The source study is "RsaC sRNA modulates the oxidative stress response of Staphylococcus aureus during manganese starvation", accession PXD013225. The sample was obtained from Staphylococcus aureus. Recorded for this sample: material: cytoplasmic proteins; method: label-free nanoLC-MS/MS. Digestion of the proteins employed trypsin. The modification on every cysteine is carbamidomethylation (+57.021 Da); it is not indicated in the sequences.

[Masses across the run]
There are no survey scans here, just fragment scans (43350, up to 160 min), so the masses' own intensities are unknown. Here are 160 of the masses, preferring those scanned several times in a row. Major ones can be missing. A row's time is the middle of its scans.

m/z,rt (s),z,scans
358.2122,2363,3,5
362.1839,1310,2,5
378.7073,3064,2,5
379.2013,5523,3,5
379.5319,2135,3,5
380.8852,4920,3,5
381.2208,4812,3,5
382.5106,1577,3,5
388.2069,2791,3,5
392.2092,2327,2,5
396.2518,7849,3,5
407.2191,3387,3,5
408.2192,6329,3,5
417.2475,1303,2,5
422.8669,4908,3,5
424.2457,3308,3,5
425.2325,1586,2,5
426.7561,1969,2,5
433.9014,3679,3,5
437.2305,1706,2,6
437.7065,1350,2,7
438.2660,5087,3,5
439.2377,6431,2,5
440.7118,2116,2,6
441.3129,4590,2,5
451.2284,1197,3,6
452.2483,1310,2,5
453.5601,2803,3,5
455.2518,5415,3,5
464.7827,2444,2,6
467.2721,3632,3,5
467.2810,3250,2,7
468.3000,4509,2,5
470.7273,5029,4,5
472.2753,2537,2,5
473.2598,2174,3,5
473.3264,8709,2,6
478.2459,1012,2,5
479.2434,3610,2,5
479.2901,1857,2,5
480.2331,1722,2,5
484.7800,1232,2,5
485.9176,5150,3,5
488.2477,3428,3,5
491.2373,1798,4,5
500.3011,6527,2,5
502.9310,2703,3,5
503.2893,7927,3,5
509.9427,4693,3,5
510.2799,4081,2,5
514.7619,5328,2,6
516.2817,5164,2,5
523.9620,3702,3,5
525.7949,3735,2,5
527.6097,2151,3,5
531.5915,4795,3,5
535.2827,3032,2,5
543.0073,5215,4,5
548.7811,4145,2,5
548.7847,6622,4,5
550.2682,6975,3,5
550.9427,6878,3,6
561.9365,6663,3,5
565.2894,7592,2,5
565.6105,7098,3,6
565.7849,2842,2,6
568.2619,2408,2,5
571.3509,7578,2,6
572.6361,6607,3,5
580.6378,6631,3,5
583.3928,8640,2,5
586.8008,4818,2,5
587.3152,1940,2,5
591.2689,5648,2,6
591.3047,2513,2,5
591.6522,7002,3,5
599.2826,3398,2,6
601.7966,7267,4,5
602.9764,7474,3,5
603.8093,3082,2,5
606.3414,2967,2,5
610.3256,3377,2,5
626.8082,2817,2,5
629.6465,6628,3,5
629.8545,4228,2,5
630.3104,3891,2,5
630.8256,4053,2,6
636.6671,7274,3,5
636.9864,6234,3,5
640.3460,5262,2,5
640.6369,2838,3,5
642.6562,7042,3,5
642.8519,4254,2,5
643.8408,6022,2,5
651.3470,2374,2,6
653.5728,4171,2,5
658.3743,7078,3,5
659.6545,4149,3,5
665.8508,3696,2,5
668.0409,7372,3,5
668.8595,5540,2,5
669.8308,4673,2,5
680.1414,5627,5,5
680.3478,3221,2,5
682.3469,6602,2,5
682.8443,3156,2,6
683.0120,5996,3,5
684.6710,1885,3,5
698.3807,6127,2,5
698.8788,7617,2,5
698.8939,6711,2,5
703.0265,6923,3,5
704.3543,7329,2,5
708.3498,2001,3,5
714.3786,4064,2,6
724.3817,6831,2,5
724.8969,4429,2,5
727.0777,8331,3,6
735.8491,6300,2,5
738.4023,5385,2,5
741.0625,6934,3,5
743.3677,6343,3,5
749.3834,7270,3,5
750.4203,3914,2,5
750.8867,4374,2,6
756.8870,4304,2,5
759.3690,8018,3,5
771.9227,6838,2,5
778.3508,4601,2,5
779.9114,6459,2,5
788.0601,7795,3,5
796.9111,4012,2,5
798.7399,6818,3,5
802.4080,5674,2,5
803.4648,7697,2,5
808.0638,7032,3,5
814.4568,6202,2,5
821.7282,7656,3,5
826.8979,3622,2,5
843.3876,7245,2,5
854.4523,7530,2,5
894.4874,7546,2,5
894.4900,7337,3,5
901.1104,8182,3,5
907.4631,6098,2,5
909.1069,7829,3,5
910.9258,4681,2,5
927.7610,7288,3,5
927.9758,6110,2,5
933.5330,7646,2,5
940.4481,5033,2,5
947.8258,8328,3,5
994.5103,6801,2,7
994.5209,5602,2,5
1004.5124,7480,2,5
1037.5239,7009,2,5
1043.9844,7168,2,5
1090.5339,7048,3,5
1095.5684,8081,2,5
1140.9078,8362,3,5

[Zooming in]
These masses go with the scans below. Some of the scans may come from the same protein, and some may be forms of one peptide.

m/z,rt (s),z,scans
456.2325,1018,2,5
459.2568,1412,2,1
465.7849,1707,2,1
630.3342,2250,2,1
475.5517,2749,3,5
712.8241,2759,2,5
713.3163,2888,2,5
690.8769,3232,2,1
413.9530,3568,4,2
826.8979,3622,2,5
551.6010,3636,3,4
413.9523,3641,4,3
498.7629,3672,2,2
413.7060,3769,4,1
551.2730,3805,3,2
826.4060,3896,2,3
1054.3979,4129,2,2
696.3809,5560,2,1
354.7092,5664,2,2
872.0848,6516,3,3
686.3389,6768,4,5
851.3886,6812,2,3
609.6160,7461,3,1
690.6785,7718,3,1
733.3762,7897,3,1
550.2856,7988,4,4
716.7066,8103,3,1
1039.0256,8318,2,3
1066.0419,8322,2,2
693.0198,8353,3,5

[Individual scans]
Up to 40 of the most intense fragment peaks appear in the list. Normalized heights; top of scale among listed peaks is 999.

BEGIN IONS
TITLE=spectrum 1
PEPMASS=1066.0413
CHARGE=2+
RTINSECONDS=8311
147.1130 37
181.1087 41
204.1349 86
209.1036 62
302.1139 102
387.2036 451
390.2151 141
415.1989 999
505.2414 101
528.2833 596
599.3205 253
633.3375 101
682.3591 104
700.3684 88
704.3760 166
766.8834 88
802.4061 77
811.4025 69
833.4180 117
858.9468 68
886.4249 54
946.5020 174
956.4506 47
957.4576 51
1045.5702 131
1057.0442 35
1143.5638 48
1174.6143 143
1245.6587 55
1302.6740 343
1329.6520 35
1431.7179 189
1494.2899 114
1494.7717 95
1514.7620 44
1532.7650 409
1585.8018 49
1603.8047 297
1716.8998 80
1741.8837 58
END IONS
Best candidate: FN[Ammonia-loss]GILATEGAEVLEAKDWGK
Confidence: more likely than not, 70%
Could also be: anything else [less likely, 30%]
Peaks accounted for: 147.1130 = y1, 204.1349 = y2, 302.1139 = b3, 387.2036 = a4, 390.2151 = y3, 415.1989 = b4, 505.2414 = y4, 528.2833 = b5, 599.3205 = b6, 633.3375 = y5, 682.3591 = b7-H2O, 700.3684 = b7, 704.3760 = y6, 766.8834 = y14²⁺, 802.4061 = y15²⁺, 811.4025 = b8-H2O, 833.4180 = y7, 858.9468 = y16²⁺, 886.4249 = b9, 946.5020 = y8, 1045.5702 = y9, 1057.0442 = p-H2O²⁺, 1174.6143 = y10, 1245.6587 = y11, 1302.6740 = y12, 1431.7179 = y13, 1514.7620 = y14-H2O, 1532.7650 = y14, 1585.8018 = y15-H2O, 1603.8047 = y15, 1716.8998 = y16, 1741.8837 = b17

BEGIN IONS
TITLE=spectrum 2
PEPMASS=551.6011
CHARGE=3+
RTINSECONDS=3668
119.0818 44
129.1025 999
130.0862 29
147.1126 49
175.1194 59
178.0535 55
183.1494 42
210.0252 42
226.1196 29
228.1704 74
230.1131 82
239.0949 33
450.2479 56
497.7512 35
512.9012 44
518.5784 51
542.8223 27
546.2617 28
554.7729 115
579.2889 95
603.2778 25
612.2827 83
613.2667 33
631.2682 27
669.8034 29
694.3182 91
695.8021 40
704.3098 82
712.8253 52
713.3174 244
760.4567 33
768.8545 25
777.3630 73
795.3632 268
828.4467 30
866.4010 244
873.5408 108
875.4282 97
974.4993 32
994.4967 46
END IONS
Best candidate: VKSDN[Deamidated]NKATDEFQR
Confidence: highly likely, 90%
Could also be: VKSDNN[Deamidated]KATDEFQR [less likely, 10%]
These differ only in where the modification sits.
Fragments explained for the leading candidate: 175.1194 = y1, 228.1704 = b2, 450.2479 = y3, 497.7512 = y8²⁺, 518.5784 = y13³⁺, 546.2617 = y9-NH3²⁺, 554.7729 = y9²⁺, 579.2889 = y4, 603.2778 = y10-H2O²⁺, 612.2827 = y10²⁺, 669.8034 = y11²⁺, 694.3182 = y5, 704.3098 = y12-H2O²⁺, 713.3174 = y12²⁺, 768.8545 = y13-NH3²⁺, 777.3630 = y13²⁺, 795.3632 = y6, 866.4010 = y7, 994.4967 = y8

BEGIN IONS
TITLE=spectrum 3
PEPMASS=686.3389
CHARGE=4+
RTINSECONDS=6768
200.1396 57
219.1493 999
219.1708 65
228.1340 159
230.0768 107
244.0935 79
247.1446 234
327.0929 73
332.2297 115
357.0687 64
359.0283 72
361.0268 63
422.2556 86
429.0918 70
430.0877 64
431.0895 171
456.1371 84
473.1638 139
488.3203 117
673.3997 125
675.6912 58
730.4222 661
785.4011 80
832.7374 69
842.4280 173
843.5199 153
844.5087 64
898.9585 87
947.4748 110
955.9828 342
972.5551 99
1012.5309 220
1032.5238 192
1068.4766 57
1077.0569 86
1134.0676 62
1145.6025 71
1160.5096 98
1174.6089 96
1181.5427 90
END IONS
Best candidate: FVDNNEINIDHTGVSDELGGQGVGKK
Confidence: almost certain, 99%
Peaks accounted for: 200.1396 = int(IN-CO), 219.1493 = a2, 228.1340 = int(IN), 230.0768 = int(DN), 244.0935 = int(NE), 247.1446 = b2, 332.2297 = y3, 422.2556 = y9²⁺, 473.1638 = int(DNNE), 488.3203 = y5, 673.3997 = y7, 730.4222 = y8, 832.7374 = y24³⁺, 842.4280 = y17²⁺, 898.9585 = y18²⁺, 947.4748 = y19-NH3²⁺, 955.9828 = y19²⁺, 972.5551 = y10, 1012.5309 = y20²⁺, 1077.0569 = y21²⁺, 1134.0676 = y22²⁺, 1174.6089 = y12

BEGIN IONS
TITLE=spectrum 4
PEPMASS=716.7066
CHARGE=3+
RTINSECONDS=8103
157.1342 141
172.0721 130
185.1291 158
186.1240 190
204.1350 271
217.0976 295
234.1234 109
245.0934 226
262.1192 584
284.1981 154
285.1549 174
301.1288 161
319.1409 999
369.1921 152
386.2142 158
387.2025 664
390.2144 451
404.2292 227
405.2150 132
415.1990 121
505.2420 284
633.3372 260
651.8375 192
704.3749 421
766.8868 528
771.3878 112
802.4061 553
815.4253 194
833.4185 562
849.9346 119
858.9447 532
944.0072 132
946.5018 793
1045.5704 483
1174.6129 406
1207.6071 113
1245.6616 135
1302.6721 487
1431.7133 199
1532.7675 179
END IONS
Best candidate: FNGILATEGAEVLEAKDWGK
Confidence: almost certain, 99%
Peaks accounted for: 157.1342 = int(LA-CO), 172.0721 = int(NG), 185.1291 = int(LA), 186.1240 = y2-H2O, 204.1350 = y2, 234.1234 = a2, 245.0934 = b2-NH3, 262.1192 = b2, 284.1981 = int(GIL), 285.1549 = int(NGI), 301.1288 = b3-H2O, 319.1409 = b3, 390.2144 = y3, 415.1990 = b4-NH3, 505.2420 = y4, 633.3372 = y5, 651.8375 = y12²⁺, 704.3749 = y6, 766.8868 = y14²⁺, 802.4061 = y15²⁺, 833.4185 = y7, 849.9346 = y16-H2O²⁺, 858.9447 = y16²⁺, 944.0072 = y18²⁺, 946.5018 = y8, 1045.5704 = y9, 1174.6129 = y10, 1245.6616 = y11, 1302.6721 = y12, 1431.7133 = y13, 1532.7675 = y14

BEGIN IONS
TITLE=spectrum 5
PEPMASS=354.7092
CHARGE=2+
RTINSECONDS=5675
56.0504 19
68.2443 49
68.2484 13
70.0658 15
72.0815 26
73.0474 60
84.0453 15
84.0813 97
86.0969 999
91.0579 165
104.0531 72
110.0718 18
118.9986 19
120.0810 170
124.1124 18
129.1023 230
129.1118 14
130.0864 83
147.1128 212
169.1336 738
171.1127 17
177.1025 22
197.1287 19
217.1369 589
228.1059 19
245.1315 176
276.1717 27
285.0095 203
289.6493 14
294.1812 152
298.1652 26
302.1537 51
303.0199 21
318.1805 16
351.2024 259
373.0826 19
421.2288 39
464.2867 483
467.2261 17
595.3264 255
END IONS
Best candidate: none found

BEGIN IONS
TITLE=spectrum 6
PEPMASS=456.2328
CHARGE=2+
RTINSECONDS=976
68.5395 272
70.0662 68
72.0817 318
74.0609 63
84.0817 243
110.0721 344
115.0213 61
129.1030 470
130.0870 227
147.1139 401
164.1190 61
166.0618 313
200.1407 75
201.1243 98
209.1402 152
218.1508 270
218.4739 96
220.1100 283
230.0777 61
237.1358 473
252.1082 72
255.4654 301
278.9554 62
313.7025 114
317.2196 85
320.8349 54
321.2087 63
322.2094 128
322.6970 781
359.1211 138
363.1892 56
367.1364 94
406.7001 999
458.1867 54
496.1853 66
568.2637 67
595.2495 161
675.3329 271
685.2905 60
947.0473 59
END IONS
Best candidate: VHNDEVAK
Confidence: almost certain, 99%
Peaks accounted for: 72.0817 = Imm-V, 84.0817 = Imm-K-NH3, 110.0721 = Imm-H, 129.1030 = y1-H2O, 130.0870 = y1-NH3, 147.1139 = y1, 200.1407 = y2-H2O, 201.1243 = y2-NH3, 209.1402 = a2, 218.1508 = y2, 230.0777 = int(ND), 237.1358 = b2, 252.1082 = int(HN), 317.2196 = y3, 359.1211 = int(NDE), 367.1364 = int(HND), 406.7001 = y7²⁺, 458.1867 = int(NDEV), 595.2495 = b5, 675.3329 = y6

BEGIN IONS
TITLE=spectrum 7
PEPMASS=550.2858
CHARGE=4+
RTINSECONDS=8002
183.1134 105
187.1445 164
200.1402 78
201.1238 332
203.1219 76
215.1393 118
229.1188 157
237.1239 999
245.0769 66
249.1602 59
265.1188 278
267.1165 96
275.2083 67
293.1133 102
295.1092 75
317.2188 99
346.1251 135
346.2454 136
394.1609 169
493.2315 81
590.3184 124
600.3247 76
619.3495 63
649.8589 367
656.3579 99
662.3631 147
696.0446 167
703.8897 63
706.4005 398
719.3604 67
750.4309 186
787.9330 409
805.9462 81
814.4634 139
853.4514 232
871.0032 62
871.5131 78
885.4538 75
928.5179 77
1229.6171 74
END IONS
Best candidate: TYEVMYIVRPNIEEDAKK
Confidence: almost certain, 99%
Peaks accounted for: 200.1402 = int(AK), 201.1238 = int(EV-CO), 229.1188 = int(EV), 237.1239 = a2, 245.0769 = int(ED), 265.1188 = b2, 267.1165 = int(MY-CO), 275.2083 = y2, 293.1133 = int(YE), 295.1092 = int(MY), 346.2454 = y3, 394.1609 = b3, 493.2315 = b4, 590.3184 = y5, 600.3247 = y10²⁺, 649.8589 = y11²⁺, 706.4005 = y12²⁺, 719.3604 = y6, 787.9330 = y13²⁺, 853.4514 = y14²⁺

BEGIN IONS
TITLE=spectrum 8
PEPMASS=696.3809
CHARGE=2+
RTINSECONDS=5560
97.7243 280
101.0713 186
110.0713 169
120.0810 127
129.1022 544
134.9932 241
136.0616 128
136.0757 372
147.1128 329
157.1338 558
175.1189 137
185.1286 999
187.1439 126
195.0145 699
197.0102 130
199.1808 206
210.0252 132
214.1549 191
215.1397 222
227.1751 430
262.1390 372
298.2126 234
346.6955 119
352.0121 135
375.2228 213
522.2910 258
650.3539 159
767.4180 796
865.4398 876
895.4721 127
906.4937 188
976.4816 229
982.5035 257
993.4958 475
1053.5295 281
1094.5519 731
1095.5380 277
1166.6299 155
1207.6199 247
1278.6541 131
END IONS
Best candidate: LALTQSQQFIDK
Confidence: almost certain, 99%
Peaks accounted for: 101.0713 = Imm-Q, 120.0810 = Imm-F, 129.1022 = y1-H2O, 147.1128 = y1, 157.1338 = a2, 185.1286 = b2, 187.1439 = int(LT-CO), 215.1397 = int(LT), 262.1390 = y2, 298.2126 = b3, 375.2228 = y3, 522.2910 = y4, 650.3539 = y5, 865.4398 = y7, 976.4816 = y8-NH3, 993.4958 = y8, 1094.5519 = y9, 1207.6199 = y10, 1278.6541 = y11
Another precursor seems to contribute: ILIASQPGNPLNR [z=2] - 175.1189 = y1, 227.1751 = b2, 767.4180 = y7, 895.4721 = y8, 982.5035 = y9, 1166.6299 = y11

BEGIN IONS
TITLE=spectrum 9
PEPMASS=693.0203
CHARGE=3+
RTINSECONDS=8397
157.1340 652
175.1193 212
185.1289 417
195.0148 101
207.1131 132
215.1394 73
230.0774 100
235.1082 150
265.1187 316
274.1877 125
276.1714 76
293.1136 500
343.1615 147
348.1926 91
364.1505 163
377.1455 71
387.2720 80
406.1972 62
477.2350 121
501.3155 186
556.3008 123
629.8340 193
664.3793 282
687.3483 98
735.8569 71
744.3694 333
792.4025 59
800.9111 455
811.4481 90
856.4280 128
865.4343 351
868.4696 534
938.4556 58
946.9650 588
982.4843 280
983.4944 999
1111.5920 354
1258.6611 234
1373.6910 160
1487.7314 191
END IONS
Best candidate: LAYEINDFKDGFYNIVR
Confidence: almost certain, 99%
Peaks accounted for: 157.1340 = a2, 175.1193 = y1, 185.1289 = b2, 207.1131 = int(AY-CO), 230.0774 = int(ND), 235.1082 = int(AY), 265.1187 = int(YE-CO), 274.1877 = y2, 276.1714 = int(FK), 293.1136 = int(YE), 343.1615 = int(IND), 348.1926 = b3, 364.1505 = int(AYE), 377.1455 = int(NDF), 387.2720 = y3, 406.1972 = int(YEI), 477.2350 = b4, 501.3155 = y4, 556.3008 = y9²⁺, 629.8340 = y10²⁺, 664.3793 = y5, 687.3483 = y11²⁺, 735.8569 = y12-NH3²⁺, 744.3694 = y12²⁺, 792.4025 = y13-NH3²⁺, 800.9111 = y13²⁺, 811.4481 = y6, 856.4280 = y14-H2O²⁺, 865.4343 = y14²⁺, 868.4696 = y7, 938.4556 = y15-NH3²⁺, 946.9650 = y15²⁺, 982.4843 = y16²⁺, 983.4944 = y8, 1111.5920 = y9, 1258.6611 = y10, 1373.6910 = y11, 1487.7314 = y12

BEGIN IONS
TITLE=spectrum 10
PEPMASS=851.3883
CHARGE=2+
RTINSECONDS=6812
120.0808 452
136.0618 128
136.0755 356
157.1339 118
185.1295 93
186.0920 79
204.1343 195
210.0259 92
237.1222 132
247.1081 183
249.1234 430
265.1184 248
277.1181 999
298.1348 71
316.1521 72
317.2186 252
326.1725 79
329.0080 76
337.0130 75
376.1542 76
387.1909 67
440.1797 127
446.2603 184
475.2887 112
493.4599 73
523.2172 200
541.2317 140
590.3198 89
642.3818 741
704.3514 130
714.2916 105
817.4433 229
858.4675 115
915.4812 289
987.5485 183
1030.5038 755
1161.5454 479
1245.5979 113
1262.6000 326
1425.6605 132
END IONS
Best candidate: FEYTMN[Deamidated]GTDPVELGK
Confidence: almost certain, 99%
Peaks accounted for: 120.0808 = Imm-F, 136.0755 = Imm-Y, 204.1343 = y2, 237.1222 = int(YT-CO), 247.1081 = int(YT-H2O), 249.1234 = a2, 265.1184 = int(YT), 277.1181 = b2, 317.2186 = y3, 326.1725 = int(PVE), 440.1797 = b3, 446.2603 = y4, 523.2172 = b4-H2O, 541.2317 = b4, 642.3818 = y6, 915.4812 = y9, 1030.5038 = y10, 1161.5454 = y11, 1262.6000 = y12, 1425.6605 = y13

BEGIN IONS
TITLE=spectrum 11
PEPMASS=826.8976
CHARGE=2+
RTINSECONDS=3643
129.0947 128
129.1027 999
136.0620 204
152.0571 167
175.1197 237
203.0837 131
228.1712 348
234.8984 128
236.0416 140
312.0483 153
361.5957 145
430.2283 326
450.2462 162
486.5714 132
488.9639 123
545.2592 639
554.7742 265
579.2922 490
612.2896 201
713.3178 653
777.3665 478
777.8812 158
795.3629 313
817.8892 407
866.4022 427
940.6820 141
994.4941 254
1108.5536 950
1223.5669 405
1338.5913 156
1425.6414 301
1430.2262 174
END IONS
The same neutral mass as scan 2, in a different charge state and at about the same time. Recurring here: that scan's y4, y6, y7, y8, y9²⁺, y10²⁺, y12²⁺ and y13²⁺.
Best candidate: VKSDN[Deamidated]NKATDEFQR
Confidence: almost certain, 98%
Peaks accounted for: 175.1197 = y1, 228.1712 = b2, 430.2283 = b4, 450.2462 = y3, 545.2592 = b5, 554.7742 = y9²⁺, 579.2922 = y4, 612.2896 = y10²⁺, 713.3178 = y12²⁺, 777.3665 = y13²⁺, 795.3629 = y6, 817.8892 = p-H2O²⁺, 866.4022 = y7, 994.4941 = y8, 1108.5536 = y9, 1223.5669 = y10, 1338.5913 = y11, 1425.6414 = y12

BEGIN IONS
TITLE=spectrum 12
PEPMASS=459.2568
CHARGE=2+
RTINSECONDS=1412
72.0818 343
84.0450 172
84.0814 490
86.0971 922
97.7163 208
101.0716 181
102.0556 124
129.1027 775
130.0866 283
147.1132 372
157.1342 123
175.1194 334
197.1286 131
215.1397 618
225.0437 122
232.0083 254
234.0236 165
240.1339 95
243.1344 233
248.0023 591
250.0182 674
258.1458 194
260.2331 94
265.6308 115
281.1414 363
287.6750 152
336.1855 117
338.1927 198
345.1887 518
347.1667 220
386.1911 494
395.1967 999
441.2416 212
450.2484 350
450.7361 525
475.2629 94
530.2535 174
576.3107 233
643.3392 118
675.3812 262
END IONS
Best candidate: EIVTKGDR
Confidence: almost certain, 99%
Peaks accounted for: 72.0818 = Imm-V, 84.0450 = Imm-E-H2O, 84.0814 = Imm-K-NH3, 86.0971 = Imm-L/I, 102.0556 = a1, 175.1194 = y1, 215.1397 = a2, 243.1344 = b2, 338.1927 = y6²⁺, 347.1667 = y3, 450.2484 = p-H2O²⁺, 475.2629 = y4, 576.3107 = y5, 675.3812 = y6

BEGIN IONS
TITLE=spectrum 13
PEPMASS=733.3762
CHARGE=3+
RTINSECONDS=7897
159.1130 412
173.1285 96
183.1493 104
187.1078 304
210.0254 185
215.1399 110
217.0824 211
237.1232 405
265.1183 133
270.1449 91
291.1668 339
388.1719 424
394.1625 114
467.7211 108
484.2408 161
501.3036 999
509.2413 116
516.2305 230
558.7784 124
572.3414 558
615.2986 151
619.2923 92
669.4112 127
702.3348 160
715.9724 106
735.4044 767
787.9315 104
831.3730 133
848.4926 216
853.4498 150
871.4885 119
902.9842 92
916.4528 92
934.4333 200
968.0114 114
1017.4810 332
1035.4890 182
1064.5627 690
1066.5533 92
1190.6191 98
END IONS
The same neutral mass as scan 7, at another charge, but 2 min earlier. Shared peaks include scan 7's b2, b3, y13²⁺ and y14²⁺.
Best candidate: TYEVMYIVRPNIEEDAKK
Confidence: about even, 60%
Could also be: anything else [about even, 40%]
Peaks accounted for: 237.1232 = a2, 265.1183 = b2, 394.1625 = b3, 702.3348 = y6-NH3, 787.9315 = y13²⁺, 853.4498 = y14²⁺, 902.9842 = y15²⁺

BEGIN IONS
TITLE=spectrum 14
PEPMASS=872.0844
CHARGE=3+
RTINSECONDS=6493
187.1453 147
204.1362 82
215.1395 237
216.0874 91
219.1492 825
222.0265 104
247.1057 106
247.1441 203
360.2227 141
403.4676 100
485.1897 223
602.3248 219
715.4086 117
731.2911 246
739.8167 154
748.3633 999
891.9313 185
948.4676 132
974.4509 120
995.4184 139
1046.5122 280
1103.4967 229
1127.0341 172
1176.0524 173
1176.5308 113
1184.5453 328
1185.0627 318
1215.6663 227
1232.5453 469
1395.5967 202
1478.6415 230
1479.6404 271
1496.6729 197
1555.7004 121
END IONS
Against scan 3, this peptide measures about 128.10 Da lighter. The peaks in common include that scan's b2. Moved by the same mass, divided by the ion's charge: that scan's y3 to 204.1362 (y2 here), y5 to 360.2227 (y4 here), y8 to 602.3248 (y7 here), y12 to 1046.5122 (y11 here), y19²⁺ to 891.9313 (y18²⁺ here).
Best candidate: FVDNNEINIDHTGVSDELGGQGVGK
Confidence: highly likely, 90%
Peaks accounted for: 204.1362 = y2, 219.1492 = a2, 247.1441 = b2, 360.2227 = y4, 602.3248 = y7, 715.4086 = y8, 891.9313 = y18²⁺, 948.4676 = y19²⁺, 1046.5122 = y11, 1127.0341 = y22²⁺, 1176.0524 = y23-NH3²⁺, 1184.5453 = y23²⁺, 1395.5967 = b12-NH3

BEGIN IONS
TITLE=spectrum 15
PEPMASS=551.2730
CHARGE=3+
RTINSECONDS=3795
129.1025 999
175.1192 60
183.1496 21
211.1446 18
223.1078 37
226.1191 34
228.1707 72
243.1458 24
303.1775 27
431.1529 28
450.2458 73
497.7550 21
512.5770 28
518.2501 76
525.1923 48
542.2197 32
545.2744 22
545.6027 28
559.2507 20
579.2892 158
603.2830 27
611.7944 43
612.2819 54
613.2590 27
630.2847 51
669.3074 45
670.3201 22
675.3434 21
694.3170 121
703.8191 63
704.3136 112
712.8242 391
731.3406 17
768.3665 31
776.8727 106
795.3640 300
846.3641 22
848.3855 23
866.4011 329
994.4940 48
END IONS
Relative to scan 11, the neutral mass is about 0.98 Da lighter. Recurring here: that scan's b2, y1, y3, y4, y6, y7 and y8. Shifted by that mass, divided by the ion's charge: scan 11's y10²⁺ to 611.7944, y12²⁺ to 712.8242, y13²⁺ to 776.8727.
Best candidate: VKSDNNKATDEFQR
Confidence: almost certain, 99%
Peaks accounted for: 175.1192 = y1, 211.1446 = b2-NH3, 228.1707 = b2, 243.1458 = int(NK), 303.1775 = y2, 431.1529 = int(SDNN), 450.2458 = y3, 497.7550 = y8²⁺, 518.2501 = y13³⁺, 545.2744 = p-H2O³⁺, 545.6027 = p-NH3³⁺, 579.2892 = y4, 603.2830 = y10-NH3²⁺, 611.7944 = y10²⁺, 669.3074 = y11²⁺, 694.3170 = y5, 703.8191 = y12-H2O²⁺, 704.3136 = y12-NH3²⁺, 712.8242 = y12²⁺, 776.8727 = y13²⁺, 795.3640 = y6, 848.3855 = y7-H2O, 866.4011 = y7, 994.4940 = y8

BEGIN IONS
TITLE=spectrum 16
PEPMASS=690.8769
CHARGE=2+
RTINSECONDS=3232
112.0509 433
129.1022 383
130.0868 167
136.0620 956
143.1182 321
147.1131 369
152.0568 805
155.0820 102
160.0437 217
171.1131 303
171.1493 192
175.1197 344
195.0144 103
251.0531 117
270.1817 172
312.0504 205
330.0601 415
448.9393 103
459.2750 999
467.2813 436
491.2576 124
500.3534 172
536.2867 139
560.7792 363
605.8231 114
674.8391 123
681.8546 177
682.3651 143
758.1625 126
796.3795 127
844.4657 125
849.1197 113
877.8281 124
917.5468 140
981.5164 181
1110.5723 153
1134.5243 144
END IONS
Best candidate: AVVEHARENNLK with an M+1 precursor
Confidence: almost certain, 99%
Peaks accounted for: 129.1022 = y1-H2O, 130.0868 = y1-NH3, 143.1182 = a2, 147.1131 = y1, 171.1131 = b2, 270.1817 = b3, 536.2867 = b5, 560.7792 = b10²⁺, 681.8546 = p-NH3²⁺, 844.4657 = y7, 981.5164 = y8, 1110.5723 = y9

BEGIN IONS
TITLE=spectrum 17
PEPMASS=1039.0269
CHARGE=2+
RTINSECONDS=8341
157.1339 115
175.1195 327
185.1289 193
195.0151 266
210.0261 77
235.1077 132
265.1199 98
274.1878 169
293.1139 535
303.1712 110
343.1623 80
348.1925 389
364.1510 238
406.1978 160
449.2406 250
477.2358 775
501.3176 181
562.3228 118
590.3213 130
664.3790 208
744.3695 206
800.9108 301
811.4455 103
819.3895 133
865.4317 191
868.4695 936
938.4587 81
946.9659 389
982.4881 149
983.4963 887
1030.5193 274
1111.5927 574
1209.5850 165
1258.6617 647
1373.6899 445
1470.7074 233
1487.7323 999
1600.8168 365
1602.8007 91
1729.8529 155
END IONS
The same neutral mass as scan 9, at another charge. Recurring here: scan 9's y10, y11, y12, y12²⁺, y13²⁺, y14²⁺, y15²⁺ and y16²⁺.
Best candidate: LAYEINDFKDGFYNIVR
Confidence: almost certain, 99%
Peaks accounted for: 157.1339 = a2, 175.1195 = y1, 185.1289 = b2, 235.1077 = int(AY), 265.1199 = int(YE-CO), 274.1878 = y2, 293.1139 = int(YE), 343.1623 = int(IND), 348.1925 = b3, 364.1510 = int(AYE), 406.1978 = int(YEI), 449.2406 = a4, 477.2358 = b4, 501.3176 = y4, 562.3228 = a5, 590.3213 = b5, 664.3790 = y5, 744.3695 = y12²⁺, 800.9108 = y13²⁺, 811.4455 = y6, 819.3895 = b7, 865.4317 = y14²⁺, 868.4695 = y7, 938.4587 = y15-NH3²⁺, 946.9659 = y15²⁺, 982.4881 = y16²⁺, 983.4963 = y8, 1030.5193 = p-NH3²⁺, 1111.5927 = y9, 1209.5850 = b10, 1258.6617 = y10, 1373.6899 = y11, 1470.7074 = y12-NH3, 1487.7323 = y12, 1600.8168 = y13, 1729.8529 = y14

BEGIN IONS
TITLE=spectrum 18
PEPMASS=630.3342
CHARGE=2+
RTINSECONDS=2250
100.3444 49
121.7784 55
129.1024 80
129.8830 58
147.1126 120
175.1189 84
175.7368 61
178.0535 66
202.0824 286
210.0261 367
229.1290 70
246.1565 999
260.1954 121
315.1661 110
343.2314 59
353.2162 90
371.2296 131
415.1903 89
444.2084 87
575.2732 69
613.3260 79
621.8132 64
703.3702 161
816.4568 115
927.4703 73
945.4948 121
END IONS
Best candidate: SNLEIKQGENK
Confidence: almost certain, 99%
Peaks accounted for: 129.1024 = y1-H2O, 147.1126 = y1, 202.0824 = b2, 315.1661 = b3, 353.2162 = int(EIK-H2O), 371.2296 = int(EIK), 444.2084 = b4, 575.2732 = y5, 621.8132 = p-NH3²⁺, 703.3702 = y6, 816.4568 = y7, 945.4948 = y8

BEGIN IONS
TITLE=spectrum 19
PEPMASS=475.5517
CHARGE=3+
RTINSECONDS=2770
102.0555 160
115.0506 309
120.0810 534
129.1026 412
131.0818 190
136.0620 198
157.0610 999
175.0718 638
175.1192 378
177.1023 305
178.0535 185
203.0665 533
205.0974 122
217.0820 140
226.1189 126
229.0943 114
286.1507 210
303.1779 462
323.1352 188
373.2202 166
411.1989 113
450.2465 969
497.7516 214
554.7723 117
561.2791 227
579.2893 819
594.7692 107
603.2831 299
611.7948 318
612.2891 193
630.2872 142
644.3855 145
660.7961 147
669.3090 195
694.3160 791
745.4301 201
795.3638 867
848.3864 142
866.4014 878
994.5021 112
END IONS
Compared with scan 15, this peptide measures about 227.16 Da lighter. Shared peaks include that scan's y4, y5, y6, y7, y8, y8²⁺, y10²⁺ and y11²⁺.
Best candidate: SDNNKATDEFQR
Confidence: almost certain, 99%
Peaks accounted for: 102.0555 = Imm-E, 120.0810 = Imm-F, 175.0718 = a2, 175.1192 = y1, 203.0665 = b2, 217.0820 = int(TD), 229.0943 = int(NN), 286.1507 = y2-NH3, 303.1779 = y2, 450.2465 = y3, 497.7516 = y8²⁺, 554.7723 = y9²⁺, 561.2791 = y4-H2O, 579.2893 = y4, 603.2831 = y10-NH3²⁺, 611.7948 = y10²⁺, 630.2872 = b6, 660.7961 = y11-NH3²⁺, 669.3090 = y11²⁺, 694.3160 = y5, 795.3638 = y6, 848.3864 = y7-H2O, 866.4014 = y7, 994.5021 = y8

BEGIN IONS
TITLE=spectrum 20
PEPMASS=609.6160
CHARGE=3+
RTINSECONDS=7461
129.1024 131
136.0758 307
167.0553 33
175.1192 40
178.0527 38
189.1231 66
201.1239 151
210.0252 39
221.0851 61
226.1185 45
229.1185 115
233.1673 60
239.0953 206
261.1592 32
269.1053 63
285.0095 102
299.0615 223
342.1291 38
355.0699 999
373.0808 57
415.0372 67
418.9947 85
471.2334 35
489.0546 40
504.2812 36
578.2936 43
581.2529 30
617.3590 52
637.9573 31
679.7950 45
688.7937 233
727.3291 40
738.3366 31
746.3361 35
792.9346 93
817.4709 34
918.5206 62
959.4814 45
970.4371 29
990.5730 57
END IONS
Best candidate: HMLEKEDSYQDVYLG
Confidence: highly likely, 90%
Peaks accounted for: 136.0758 = Imm-Y, 189.1231 = y2, 269.1053 = b2, 679.7950 = b11-H2O²⁺, 688.7937 = b11²⁺, 738.3366 = b12²⁺, 970.4371 = b8

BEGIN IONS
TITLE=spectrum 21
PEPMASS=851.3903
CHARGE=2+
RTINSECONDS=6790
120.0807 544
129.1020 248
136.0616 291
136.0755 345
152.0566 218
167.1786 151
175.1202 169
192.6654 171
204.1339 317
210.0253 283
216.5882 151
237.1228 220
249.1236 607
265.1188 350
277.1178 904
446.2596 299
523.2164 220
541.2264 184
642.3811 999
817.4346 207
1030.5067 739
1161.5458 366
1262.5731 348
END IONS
The same precursor as scan 10 and at about the same time. Recurring here: scan 10's b2, b4, y2, y4, y6, y10 and y11.
Best candidate: FEYTMN[Deamidated]GTDPVELGK
Confidence: highly likely, 90%
Peaks accounted for: 120.0807 = Imm-F, 129.1020 = y1-H2O, 136.0755 = Imm-Y, 204.1339 = y2, 237.1228 = int(YT-CO), 249.1236 = a2, 265.1188 = int(YT), 277.1178 = b2, 446.2596 = y4, 523.2164 = b4-H2O, 541.2264 = b4, 642.3811 = y6, 1030.5067 = y10, 1161.5458 = y11

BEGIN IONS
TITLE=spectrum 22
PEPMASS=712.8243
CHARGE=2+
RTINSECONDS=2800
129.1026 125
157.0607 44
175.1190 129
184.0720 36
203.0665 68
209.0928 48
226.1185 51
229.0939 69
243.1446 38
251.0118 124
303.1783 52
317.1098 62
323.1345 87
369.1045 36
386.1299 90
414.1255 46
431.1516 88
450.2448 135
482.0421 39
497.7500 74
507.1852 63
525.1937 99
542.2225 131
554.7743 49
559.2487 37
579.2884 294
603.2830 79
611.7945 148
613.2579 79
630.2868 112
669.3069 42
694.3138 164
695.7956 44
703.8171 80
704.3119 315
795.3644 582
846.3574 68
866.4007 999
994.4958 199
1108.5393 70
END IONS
Same neutral mass as scan 19, at another charge. The peaks in common include that scan's y5, y6, y7, y8, y8²⁺, y9²⁺, y10²⁺ and y11²⁺.
Best candidate: SDNNKATDEFQR
Confidence: almost certain, 99%
Peaks accounted for: 175.1190 = y1, 203.0665 = b2, 229.0939 = int(NN), 243.1446 = int(NK), 303.1783 = y2, 317.1098 = b3, 414.1255 = b4-NH3, 431.1516 = b4, 450.2448 = y3, 497.7500 = y8²⁺, 542.2225 = b5-NH3, 554.7743 = y9²⁺, 559.2487 = b5, 579.2884 = y4, 603.2830 = y10-NH3²⁺, 611.7945 = y10²⁺, 613.2579 = b6-NH3, 630.2868 = b6, 669.3069 = y11²⁺, 694.3138 = y5, 703.8171 = p-H2O²⁺, 704.3119 = p-NH3²⁺, 795.3644 = y6, 846.3574 = b8, 866.4007 = y7, 994.4958 = y8, 1108.5393 = y9

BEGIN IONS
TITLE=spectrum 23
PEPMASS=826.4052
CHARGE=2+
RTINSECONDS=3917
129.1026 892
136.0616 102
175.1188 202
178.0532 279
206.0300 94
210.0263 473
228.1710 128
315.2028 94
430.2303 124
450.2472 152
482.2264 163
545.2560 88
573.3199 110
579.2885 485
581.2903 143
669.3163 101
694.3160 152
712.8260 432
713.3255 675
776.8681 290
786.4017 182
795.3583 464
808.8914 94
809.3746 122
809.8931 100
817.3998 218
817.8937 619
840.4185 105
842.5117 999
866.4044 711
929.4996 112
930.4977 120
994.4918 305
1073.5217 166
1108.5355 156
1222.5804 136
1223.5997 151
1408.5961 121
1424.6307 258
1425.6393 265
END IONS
Same neutral mass as scan 15, in a different charge state, but 2 min later. Recurring here: scan 15's y4, y5, y6, y7, y8, y11²⁺, y12²⁺ and y13²⁺.
Best candidate: VKSDNNKATDEFQR
Confidence: almost certain, 99%
Peaks accounted for: 175.1188 = y1, 228.1710 = b2, 315.2028 = b3, 430.2303 = b4, 450.2472 = y3, 579.2885 = y4, 669.3163 = y11²⁺, 694.3160 = y5, 712.8260 = y12²⁺, 713.3255 = y12²⁺ M+1, 776.8681 = y13²⁺, 786.4017 = b7, 795.3583 = y6, 817.3998 = p-H2O²⁺, 817.8937 = p-NH3²⁺, 840.4185 = b8-NH3, 866.4044 = y7, 994.4918 = y8, 1073.5217 = b10, 1108.5355 = y9, 1222.5804 = y10, 1424.6307 = y12, 1425.6393 = y12 M+1

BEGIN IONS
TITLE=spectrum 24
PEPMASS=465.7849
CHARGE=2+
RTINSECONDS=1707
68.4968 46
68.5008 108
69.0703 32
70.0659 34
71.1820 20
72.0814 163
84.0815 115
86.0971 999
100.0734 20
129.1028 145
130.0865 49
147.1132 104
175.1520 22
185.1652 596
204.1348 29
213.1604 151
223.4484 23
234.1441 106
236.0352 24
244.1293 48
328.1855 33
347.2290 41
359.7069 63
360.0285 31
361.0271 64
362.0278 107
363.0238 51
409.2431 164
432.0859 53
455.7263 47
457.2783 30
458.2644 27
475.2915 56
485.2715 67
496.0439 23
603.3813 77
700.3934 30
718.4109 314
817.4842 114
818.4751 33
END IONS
Best candidate: IVDKQLSK
Confidence: almost certain, 99%
Peaks accounted for: 72.0814 = Imm-V, 84.0815 = Imm-K-NH3, 86.0971 = Imm-L/I, 129.1028 = y1-H2O, 130.0865 = y1-NH3, 147.1132 = y1, 185.1652 = a2, 213.1604 = b2, 234.1441 = y2, 244.1293 = int(DK), 328.1855 = b3, 347.2290 = y3, 359.7069 = y6²⁺, 409.2431 = y7²⁺, 457.2783 = p-NH3²⁺, 458.2644 = y4-NH3, 475.2915 = y4, 485.2715 = int(DKQL), 603.3813 = y5, 700.3934 = y6-H2O, 718.4109 = y6, 817.4842 = y7

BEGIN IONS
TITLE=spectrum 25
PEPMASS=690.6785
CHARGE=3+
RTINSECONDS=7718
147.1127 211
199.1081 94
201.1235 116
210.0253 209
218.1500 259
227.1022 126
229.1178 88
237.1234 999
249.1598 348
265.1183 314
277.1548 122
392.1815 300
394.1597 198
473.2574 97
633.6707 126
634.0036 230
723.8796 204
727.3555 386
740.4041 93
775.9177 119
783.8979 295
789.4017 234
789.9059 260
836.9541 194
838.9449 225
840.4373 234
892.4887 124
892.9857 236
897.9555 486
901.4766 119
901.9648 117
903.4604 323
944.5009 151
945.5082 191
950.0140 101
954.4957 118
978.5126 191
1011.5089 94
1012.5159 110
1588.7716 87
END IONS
Relative to scan 7, the neutral mass is about 128.10 Da lighter. Shared peaks include scan 7's b2 and b3. Shifted by that mass, divided by the ion's charge: scan 7's y2 to 147.1127 (y1 here), y3 to 218.1500 (y2 here), y13²⁺ to 723.8796 (y12²⁺ here), y14²⁺ to 789.4017 (y13²⁺ here).
Best candidate: TYEVMYIVRPNIEEDAK
Confidence: highly likely, 90%
Peaks accounted for: 147.1127 = y1, 201.1235 = y2-NH3, 218.1500 = y2, 237.1234 = a2, 265.1183 = b2, 392.1815 = int(YEV), 394.1597 = b3, 723.8796 = y12²⁺, 789.4017 = y13²⁺, 789.9059 = y13²⁺ M+1, 838.9449 = y14²⁺, 903.4604 = y15²⁺

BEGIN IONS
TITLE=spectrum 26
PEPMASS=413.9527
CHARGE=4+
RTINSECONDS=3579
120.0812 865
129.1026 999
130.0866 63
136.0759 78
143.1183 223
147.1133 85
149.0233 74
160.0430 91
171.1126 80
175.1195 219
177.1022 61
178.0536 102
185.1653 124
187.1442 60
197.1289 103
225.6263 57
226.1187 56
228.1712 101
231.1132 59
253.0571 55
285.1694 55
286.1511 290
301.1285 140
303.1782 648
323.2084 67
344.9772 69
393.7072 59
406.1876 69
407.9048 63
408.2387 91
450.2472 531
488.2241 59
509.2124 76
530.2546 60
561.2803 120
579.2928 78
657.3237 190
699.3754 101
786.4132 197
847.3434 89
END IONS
Best candidate: VKSDN[Deamidated]NKATDEFQR
Confidence: less likely, 30%
Could also be: VKSDNN[Deamidated]KATDEFQR [less likely, 30%]; anything else [about even, 40%]
These differ only in where the modification sits.
Fragments explained for the leading candidate: 120.0812 = Imm-F, 175.1195 = y1, 225.6263 = y3²⁺, 228.1712 = b2, 285.1694 = y2-H2O, 286.1511 = y2-NH3, 303.1782 = y2, 450.2472 = y3, 561.2803 = y4-H2O, 579.2928 = y4

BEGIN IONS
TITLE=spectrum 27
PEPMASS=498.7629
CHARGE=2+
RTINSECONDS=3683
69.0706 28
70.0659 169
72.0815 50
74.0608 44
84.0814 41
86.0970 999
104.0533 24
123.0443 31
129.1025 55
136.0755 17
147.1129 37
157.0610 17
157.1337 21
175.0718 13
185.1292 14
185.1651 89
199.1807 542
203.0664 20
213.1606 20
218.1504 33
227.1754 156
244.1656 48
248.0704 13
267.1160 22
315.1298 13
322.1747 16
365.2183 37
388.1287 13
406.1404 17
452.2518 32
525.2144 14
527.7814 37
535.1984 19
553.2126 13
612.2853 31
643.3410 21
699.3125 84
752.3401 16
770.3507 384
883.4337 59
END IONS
Best candidate: IIASCSFAK
Confidence: almost certain, 99%
Peaks accounted for: 84.0814 = Imm-K-NH3, 86.0970 = Imm-L/I, 129.1025 = y1-H2O, 147.1129 = y1, 157.1337 = int(IA-CO), 185.1292 = int(IA), 199.1807 = a2, 218.1504 = y2, 227.1754 = b2, 248.0704 = int(SC), 365.2183 = y3, 406.1404 = int(ASCS), 452.2518 = y4, 612.2853 = y5, 699.3125 = y6, 752.3401 = y7-H2O, 770.3507 = y7, 883.4337 = y8

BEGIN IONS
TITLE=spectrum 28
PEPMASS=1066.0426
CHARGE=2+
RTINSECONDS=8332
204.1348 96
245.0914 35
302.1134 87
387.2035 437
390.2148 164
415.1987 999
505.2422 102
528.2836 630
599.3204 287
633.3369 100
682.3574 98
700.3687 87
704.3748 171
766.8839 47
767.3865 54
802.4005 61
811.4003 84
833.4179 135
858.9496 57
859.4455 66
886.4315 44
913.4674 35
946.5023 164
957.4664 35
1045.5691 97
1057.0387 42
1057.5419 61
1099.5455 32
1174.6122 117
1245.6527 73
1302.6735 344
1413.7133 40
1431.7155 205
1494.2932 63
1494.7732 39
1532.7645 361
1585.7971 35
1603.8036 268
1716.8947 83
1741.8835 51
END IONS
Relative to scan 4, the neutral mass is about 17.03 Da lighter. Shared peaks include scan 4's y10, y11, y12, y13, y14, y14²⁺, y15²⁺ and y16²⁺. Shifted by that mass: that scan's b2 to 245.0914, b3 to 302.1134.
Best candidate: FN[Ammonia-loss]GILATEGAEVLEAKDWGK
Confidence: more likely than not, 70%
Could also be: anything else [less likely, 30%]
Peaks accounted for: 204.1348 = y2, 245.0914 = b2, 302.1134 = b3, 387.2035 = a4, 390.2148 = y3, 415.1987 = b4, 505.2422 = y4, 528.2836 = b5, 599.3204 = b6, 633.3369 = y5, 682.3574 = b7-H2O, 700.3687 = b7, 704.3748 = y6, 766.8839 = y14²⁺, 767.3865 = y14²⁺ M+1, 802.4005 = y15²⁺, 811.4003 = b8-H2O, 833.4179 = y7, 858.9496 = y16²⁺, 859.4455 = y16²⁺ M+1, 886.4315 = b9, 946.5023 = y8, 957.4664 = b10, 1045.5691 = y9, 1057.0387 = p-H2O²⁺, 1057.5419 = p-H2O²⁺ M+1, 1174.6122 = y10, 1245.6527 = y11, 1302.6735 = y12, 1413.7133 = y13-H2O, 1431.7155 = y13, 1532.7645 = y14, 1585.7971 = y15-H2O, 1603.8036 = y15, 1716.8947 = y16, 1741.8835 = b17

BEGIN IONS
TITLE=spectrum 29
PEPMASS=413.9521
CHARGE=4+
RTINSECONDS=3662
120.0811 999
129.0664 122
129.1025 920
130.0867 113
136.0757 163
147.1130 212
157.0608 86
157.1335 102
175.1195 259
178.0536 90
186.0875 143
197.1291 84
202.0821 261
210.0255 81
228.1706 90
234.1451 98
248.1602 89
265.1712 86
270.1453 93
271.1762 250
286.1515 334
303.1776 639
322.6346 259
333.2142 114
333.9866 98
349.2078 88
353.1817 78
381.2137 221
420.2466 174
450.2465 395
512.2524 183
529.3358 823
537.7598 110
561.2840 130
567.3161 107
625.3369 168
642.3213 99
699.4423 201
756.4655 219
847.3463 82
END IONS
Best candidate: VKSDN[Deamidated]NKATDEFQR
Confidence: about even, 40%
Could also be: VKSDNN[Deamidated]KATDEFQR [less likely, 35%]; anything else [less likely, 25%]
These differ only in where the modification sits.
Fragments explained for the leading candidate: 120.0811 = Imm-F, 175.1195 = y1, 228.1706 = b2, 286.1515 = y2-NH3, 303.1776 = y2, 450.2465 = y3, 537.7598 = b10²⁺, 561.2840 = y4-H2O

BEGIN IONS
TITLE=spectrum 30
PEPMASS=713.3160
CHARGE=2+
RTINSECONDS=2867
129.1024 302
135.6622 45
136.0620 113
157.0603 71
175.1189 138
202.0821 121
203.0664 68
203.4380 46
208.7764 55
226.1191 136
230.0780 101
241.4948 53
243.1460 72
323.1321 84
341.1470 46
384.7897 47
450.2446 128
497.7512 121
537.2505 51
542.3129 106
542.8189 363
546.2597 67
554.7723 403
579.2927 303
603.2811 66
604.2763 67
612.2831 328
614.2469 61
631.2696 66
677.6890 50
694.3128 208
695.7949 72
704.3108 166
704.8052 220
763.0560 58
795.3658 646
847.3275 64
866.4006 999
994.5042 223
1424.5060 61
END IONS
Relative to scan 22, the neutral mass is about 0.98 Da heavier. Recurring here: that scan's y3, y4, y5, y6, y7, y8, y8²⁺ and y9²⁺. Shifted by that mass, divided by the ion's charge: scan 22's b6 to 631.2696, b8 to 847.3275, y10²⁺ to 612.2831.
Best candidate: SDN[Deamidated]NKATDEFQR
Confidence: highly likely, 85%
Could also be: SDNN[Deamidated]KATDEFQR [less likely, 15%]
These differ only in where the modification sits.
Fragments explained for the leading candidate: 175.1189 = y1, 202.0821 = int(N[Deamidated]N-CO), 203.0664 = b2, 230.0780 = int(N[Deamidated]N), 243.1460 = int(NK), 450.2446 = y3, 497.7512 = y8²⁺, 546.2597 = y9-NH3²⁺, 554.7723 = y9²⁺, 579.2927 = y4, 603.2811 = y10-H2O²⁺, 612.2831 = y10²⁺, 614.2469 = b6-NH3, 631.2696 = b6, 694.3128 = y5, 704.3108 = p-H2O²⁺, 704.8052 = p-NH3²⁺, 795.3658 = y6, 847.3275 = b8, 866.4006 = y7, 994.5042 = y8

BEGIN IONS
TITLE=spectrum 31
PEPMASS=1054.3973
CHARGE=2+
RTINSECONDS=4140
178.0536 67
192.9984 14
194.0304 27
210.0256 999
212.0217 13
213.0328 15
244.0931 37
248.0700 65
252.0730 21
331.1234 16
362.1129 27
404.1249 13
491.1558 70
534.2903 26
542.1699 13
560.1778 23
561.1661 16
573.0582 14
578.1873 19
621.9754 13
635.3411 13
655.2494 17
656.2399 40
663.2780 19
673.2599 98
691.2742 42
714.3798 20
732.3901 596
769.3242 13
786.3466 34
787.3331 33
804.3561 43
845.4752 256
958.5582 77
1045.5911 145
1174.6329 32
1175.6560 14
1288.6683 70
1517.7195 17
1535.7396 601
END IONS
Best candidate: unknown

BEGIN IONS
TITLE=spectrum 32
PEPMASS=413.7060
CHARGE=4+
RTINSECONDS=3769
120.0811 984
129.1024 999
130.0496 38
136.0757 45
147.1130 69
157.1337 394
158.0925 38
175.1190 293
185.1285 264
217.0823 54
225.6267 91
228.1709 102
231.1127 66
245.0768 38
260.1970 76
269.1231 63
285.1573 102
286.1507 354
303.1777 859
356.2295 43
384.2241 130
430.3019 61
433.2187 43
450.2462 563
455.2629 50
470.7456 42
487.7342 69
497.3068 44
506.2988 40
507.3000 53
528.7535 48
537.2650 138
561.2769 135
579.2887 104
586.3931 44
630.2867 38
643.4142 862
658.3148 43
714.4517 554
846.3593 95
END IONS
Same neutral mass as scan 23, at another charge, but 2 min earlier. The peaks in common include scan 23's b2, y1, y3 and y4.
Best candidate: VKSDNNKATDEFQR
Confidence: highly likely, 90%
Peaks accounted for: 120.0811 = Imm-F, 158.0925 = y1-NH3, 175.1190 = y1, 217.0823 = int(TD), 225.6267 = y3²⁺, 228.1709 = b2, 245.0768 = int(DE), 286.1507 = y2-NH3, 303.1777 = y2, 433.2187 = y3-NH3, 450.2462 = y3, 470.7456 = b9-H2O²⁺, 528.7535 = b10-NH3²⁺, 537.2650 = b10²⁺, 561.2769 = y4-H2O, 579.2887 = y4, 658.3148 = b6
Another precursor seems to contribute: LAGGVAVIK [z=2] - 147.1130 = y1, 185.1285 = b2, 260.1970 = y2, 430.3019 = y4, 586.3931 = y6, 643.4142 = y7, 714.4517 = y8

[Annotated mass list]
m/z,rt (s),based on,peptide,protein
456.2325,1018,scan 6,VHNDEVAK,hemC
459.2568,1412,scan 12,EIVTKGDR,hemC
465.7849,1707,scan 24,IVDKQLSK,hemC
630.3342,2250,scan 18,SNLEIKQGENK,Acetyltransferase (A0A0D3QB36)
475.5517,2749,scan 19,SDNNKATDEFQR,rpsF
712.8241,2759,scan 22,SDNNKATDEFQR,rpsF
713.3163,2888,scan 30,SDN[Deamidated]NKATDEFQR (site uncertain),rpsF
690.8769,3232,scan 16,AVVEHARENNLK with an M+1 precursor,Acetyltransferase (A0A0D3QB36)
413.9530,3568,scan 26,VKSDN[Deamidated]NKATDEFQR (only a guess),"rpsF, if the peptide is right"
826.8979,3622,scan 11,VKSDN[Deamidated]NKATDEFQR,rpsF
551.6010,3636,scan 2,VKSDN[Deamidated]NKATDEFQR (site uncertain),rpsF
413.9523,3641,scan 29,VKSDN[Deamidated]NKATDEFQR (only a guess),"rpsF, if the peptide is right"
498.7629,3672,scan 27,IIASCSFAK,Acetyltransferase (A0A0D3QB36)
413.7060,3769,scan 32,VKSDNNKATDEFQR,rpsF
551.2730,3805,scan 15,VKSDNNKATDEFQR,rpsF
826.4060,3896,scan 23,VKSDNNKATDEFQR,rpsF
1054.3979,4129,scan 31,unknown,-
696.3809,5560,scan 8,LALTQSQQFIDK,hemC (or a close relative)
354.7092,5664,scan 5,unknown,-
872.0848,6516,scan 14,FVDNNEINIDHTGVSDELGGQGVGK,Acetyltransferase (A0A0D3QB36)
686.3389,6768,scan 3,FVDNNEINIDHTGVSDELGGQGVGKK,Acetyltransferase (A0A0D3QB36)
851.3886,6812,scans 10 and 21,FEYTMN[Deamidated]GTDPVELGK,hemC
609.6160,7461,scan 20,HMLEKEDSYQDVYLG,Acetyltransferase (A0A0D3QB36)
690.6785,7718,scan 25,TYEVMYIVRPNIEEDAK,rpsF
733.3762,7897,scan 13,TYEVMYIVRPNIEEDAKK (uncertain),"rpsF, if the peptide is right"
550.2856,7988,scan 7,TYEVMYIVRPNIEEDAKK,rpsF
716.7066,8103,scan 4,FNGILATEGAEVLEAKDWGK,rpsF
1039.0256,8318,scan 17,LAYEINDFKDGFYNIVR,rpsF
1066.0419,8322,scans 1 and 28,FN[Ammonia-loss]GILATEGAEVLEAKDWGK (uncertain),"rpsF, if the peptide is right"
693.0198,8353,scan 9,LAYEINDFKDGFYNIVR,rpsF

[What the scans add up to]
- Scans 2, 4, 7, 9, 11, 15, 17, 19, 22, 23, 25, 30 and 32: 6 peptides of Small ribosomal subunit protein bS6 (rpsF, P66595). These scans cover residues 3-20, 26-45 and 48-78 of its 98 residues. Scans 1, 13, 26, 28 and 29 may belong here too.
- Scans 3, 14, 16, 18, 20 and 27: 6 peptides of Acetyltransferase (ACR79_11800, A0A0D3QB36). These scans cover residues 2-12, 30-55 and 59-94 of its 94 residues.
- Scans 6, 8, 10, 12, 21 and 24: 5 peptides of Porphobilinogen deaminase (hemC, P64340). These scans cover residues 13-24, 38-53, 218-225 and 272-286 of its 308 residues. 1 of the peptides could also come from a close relative.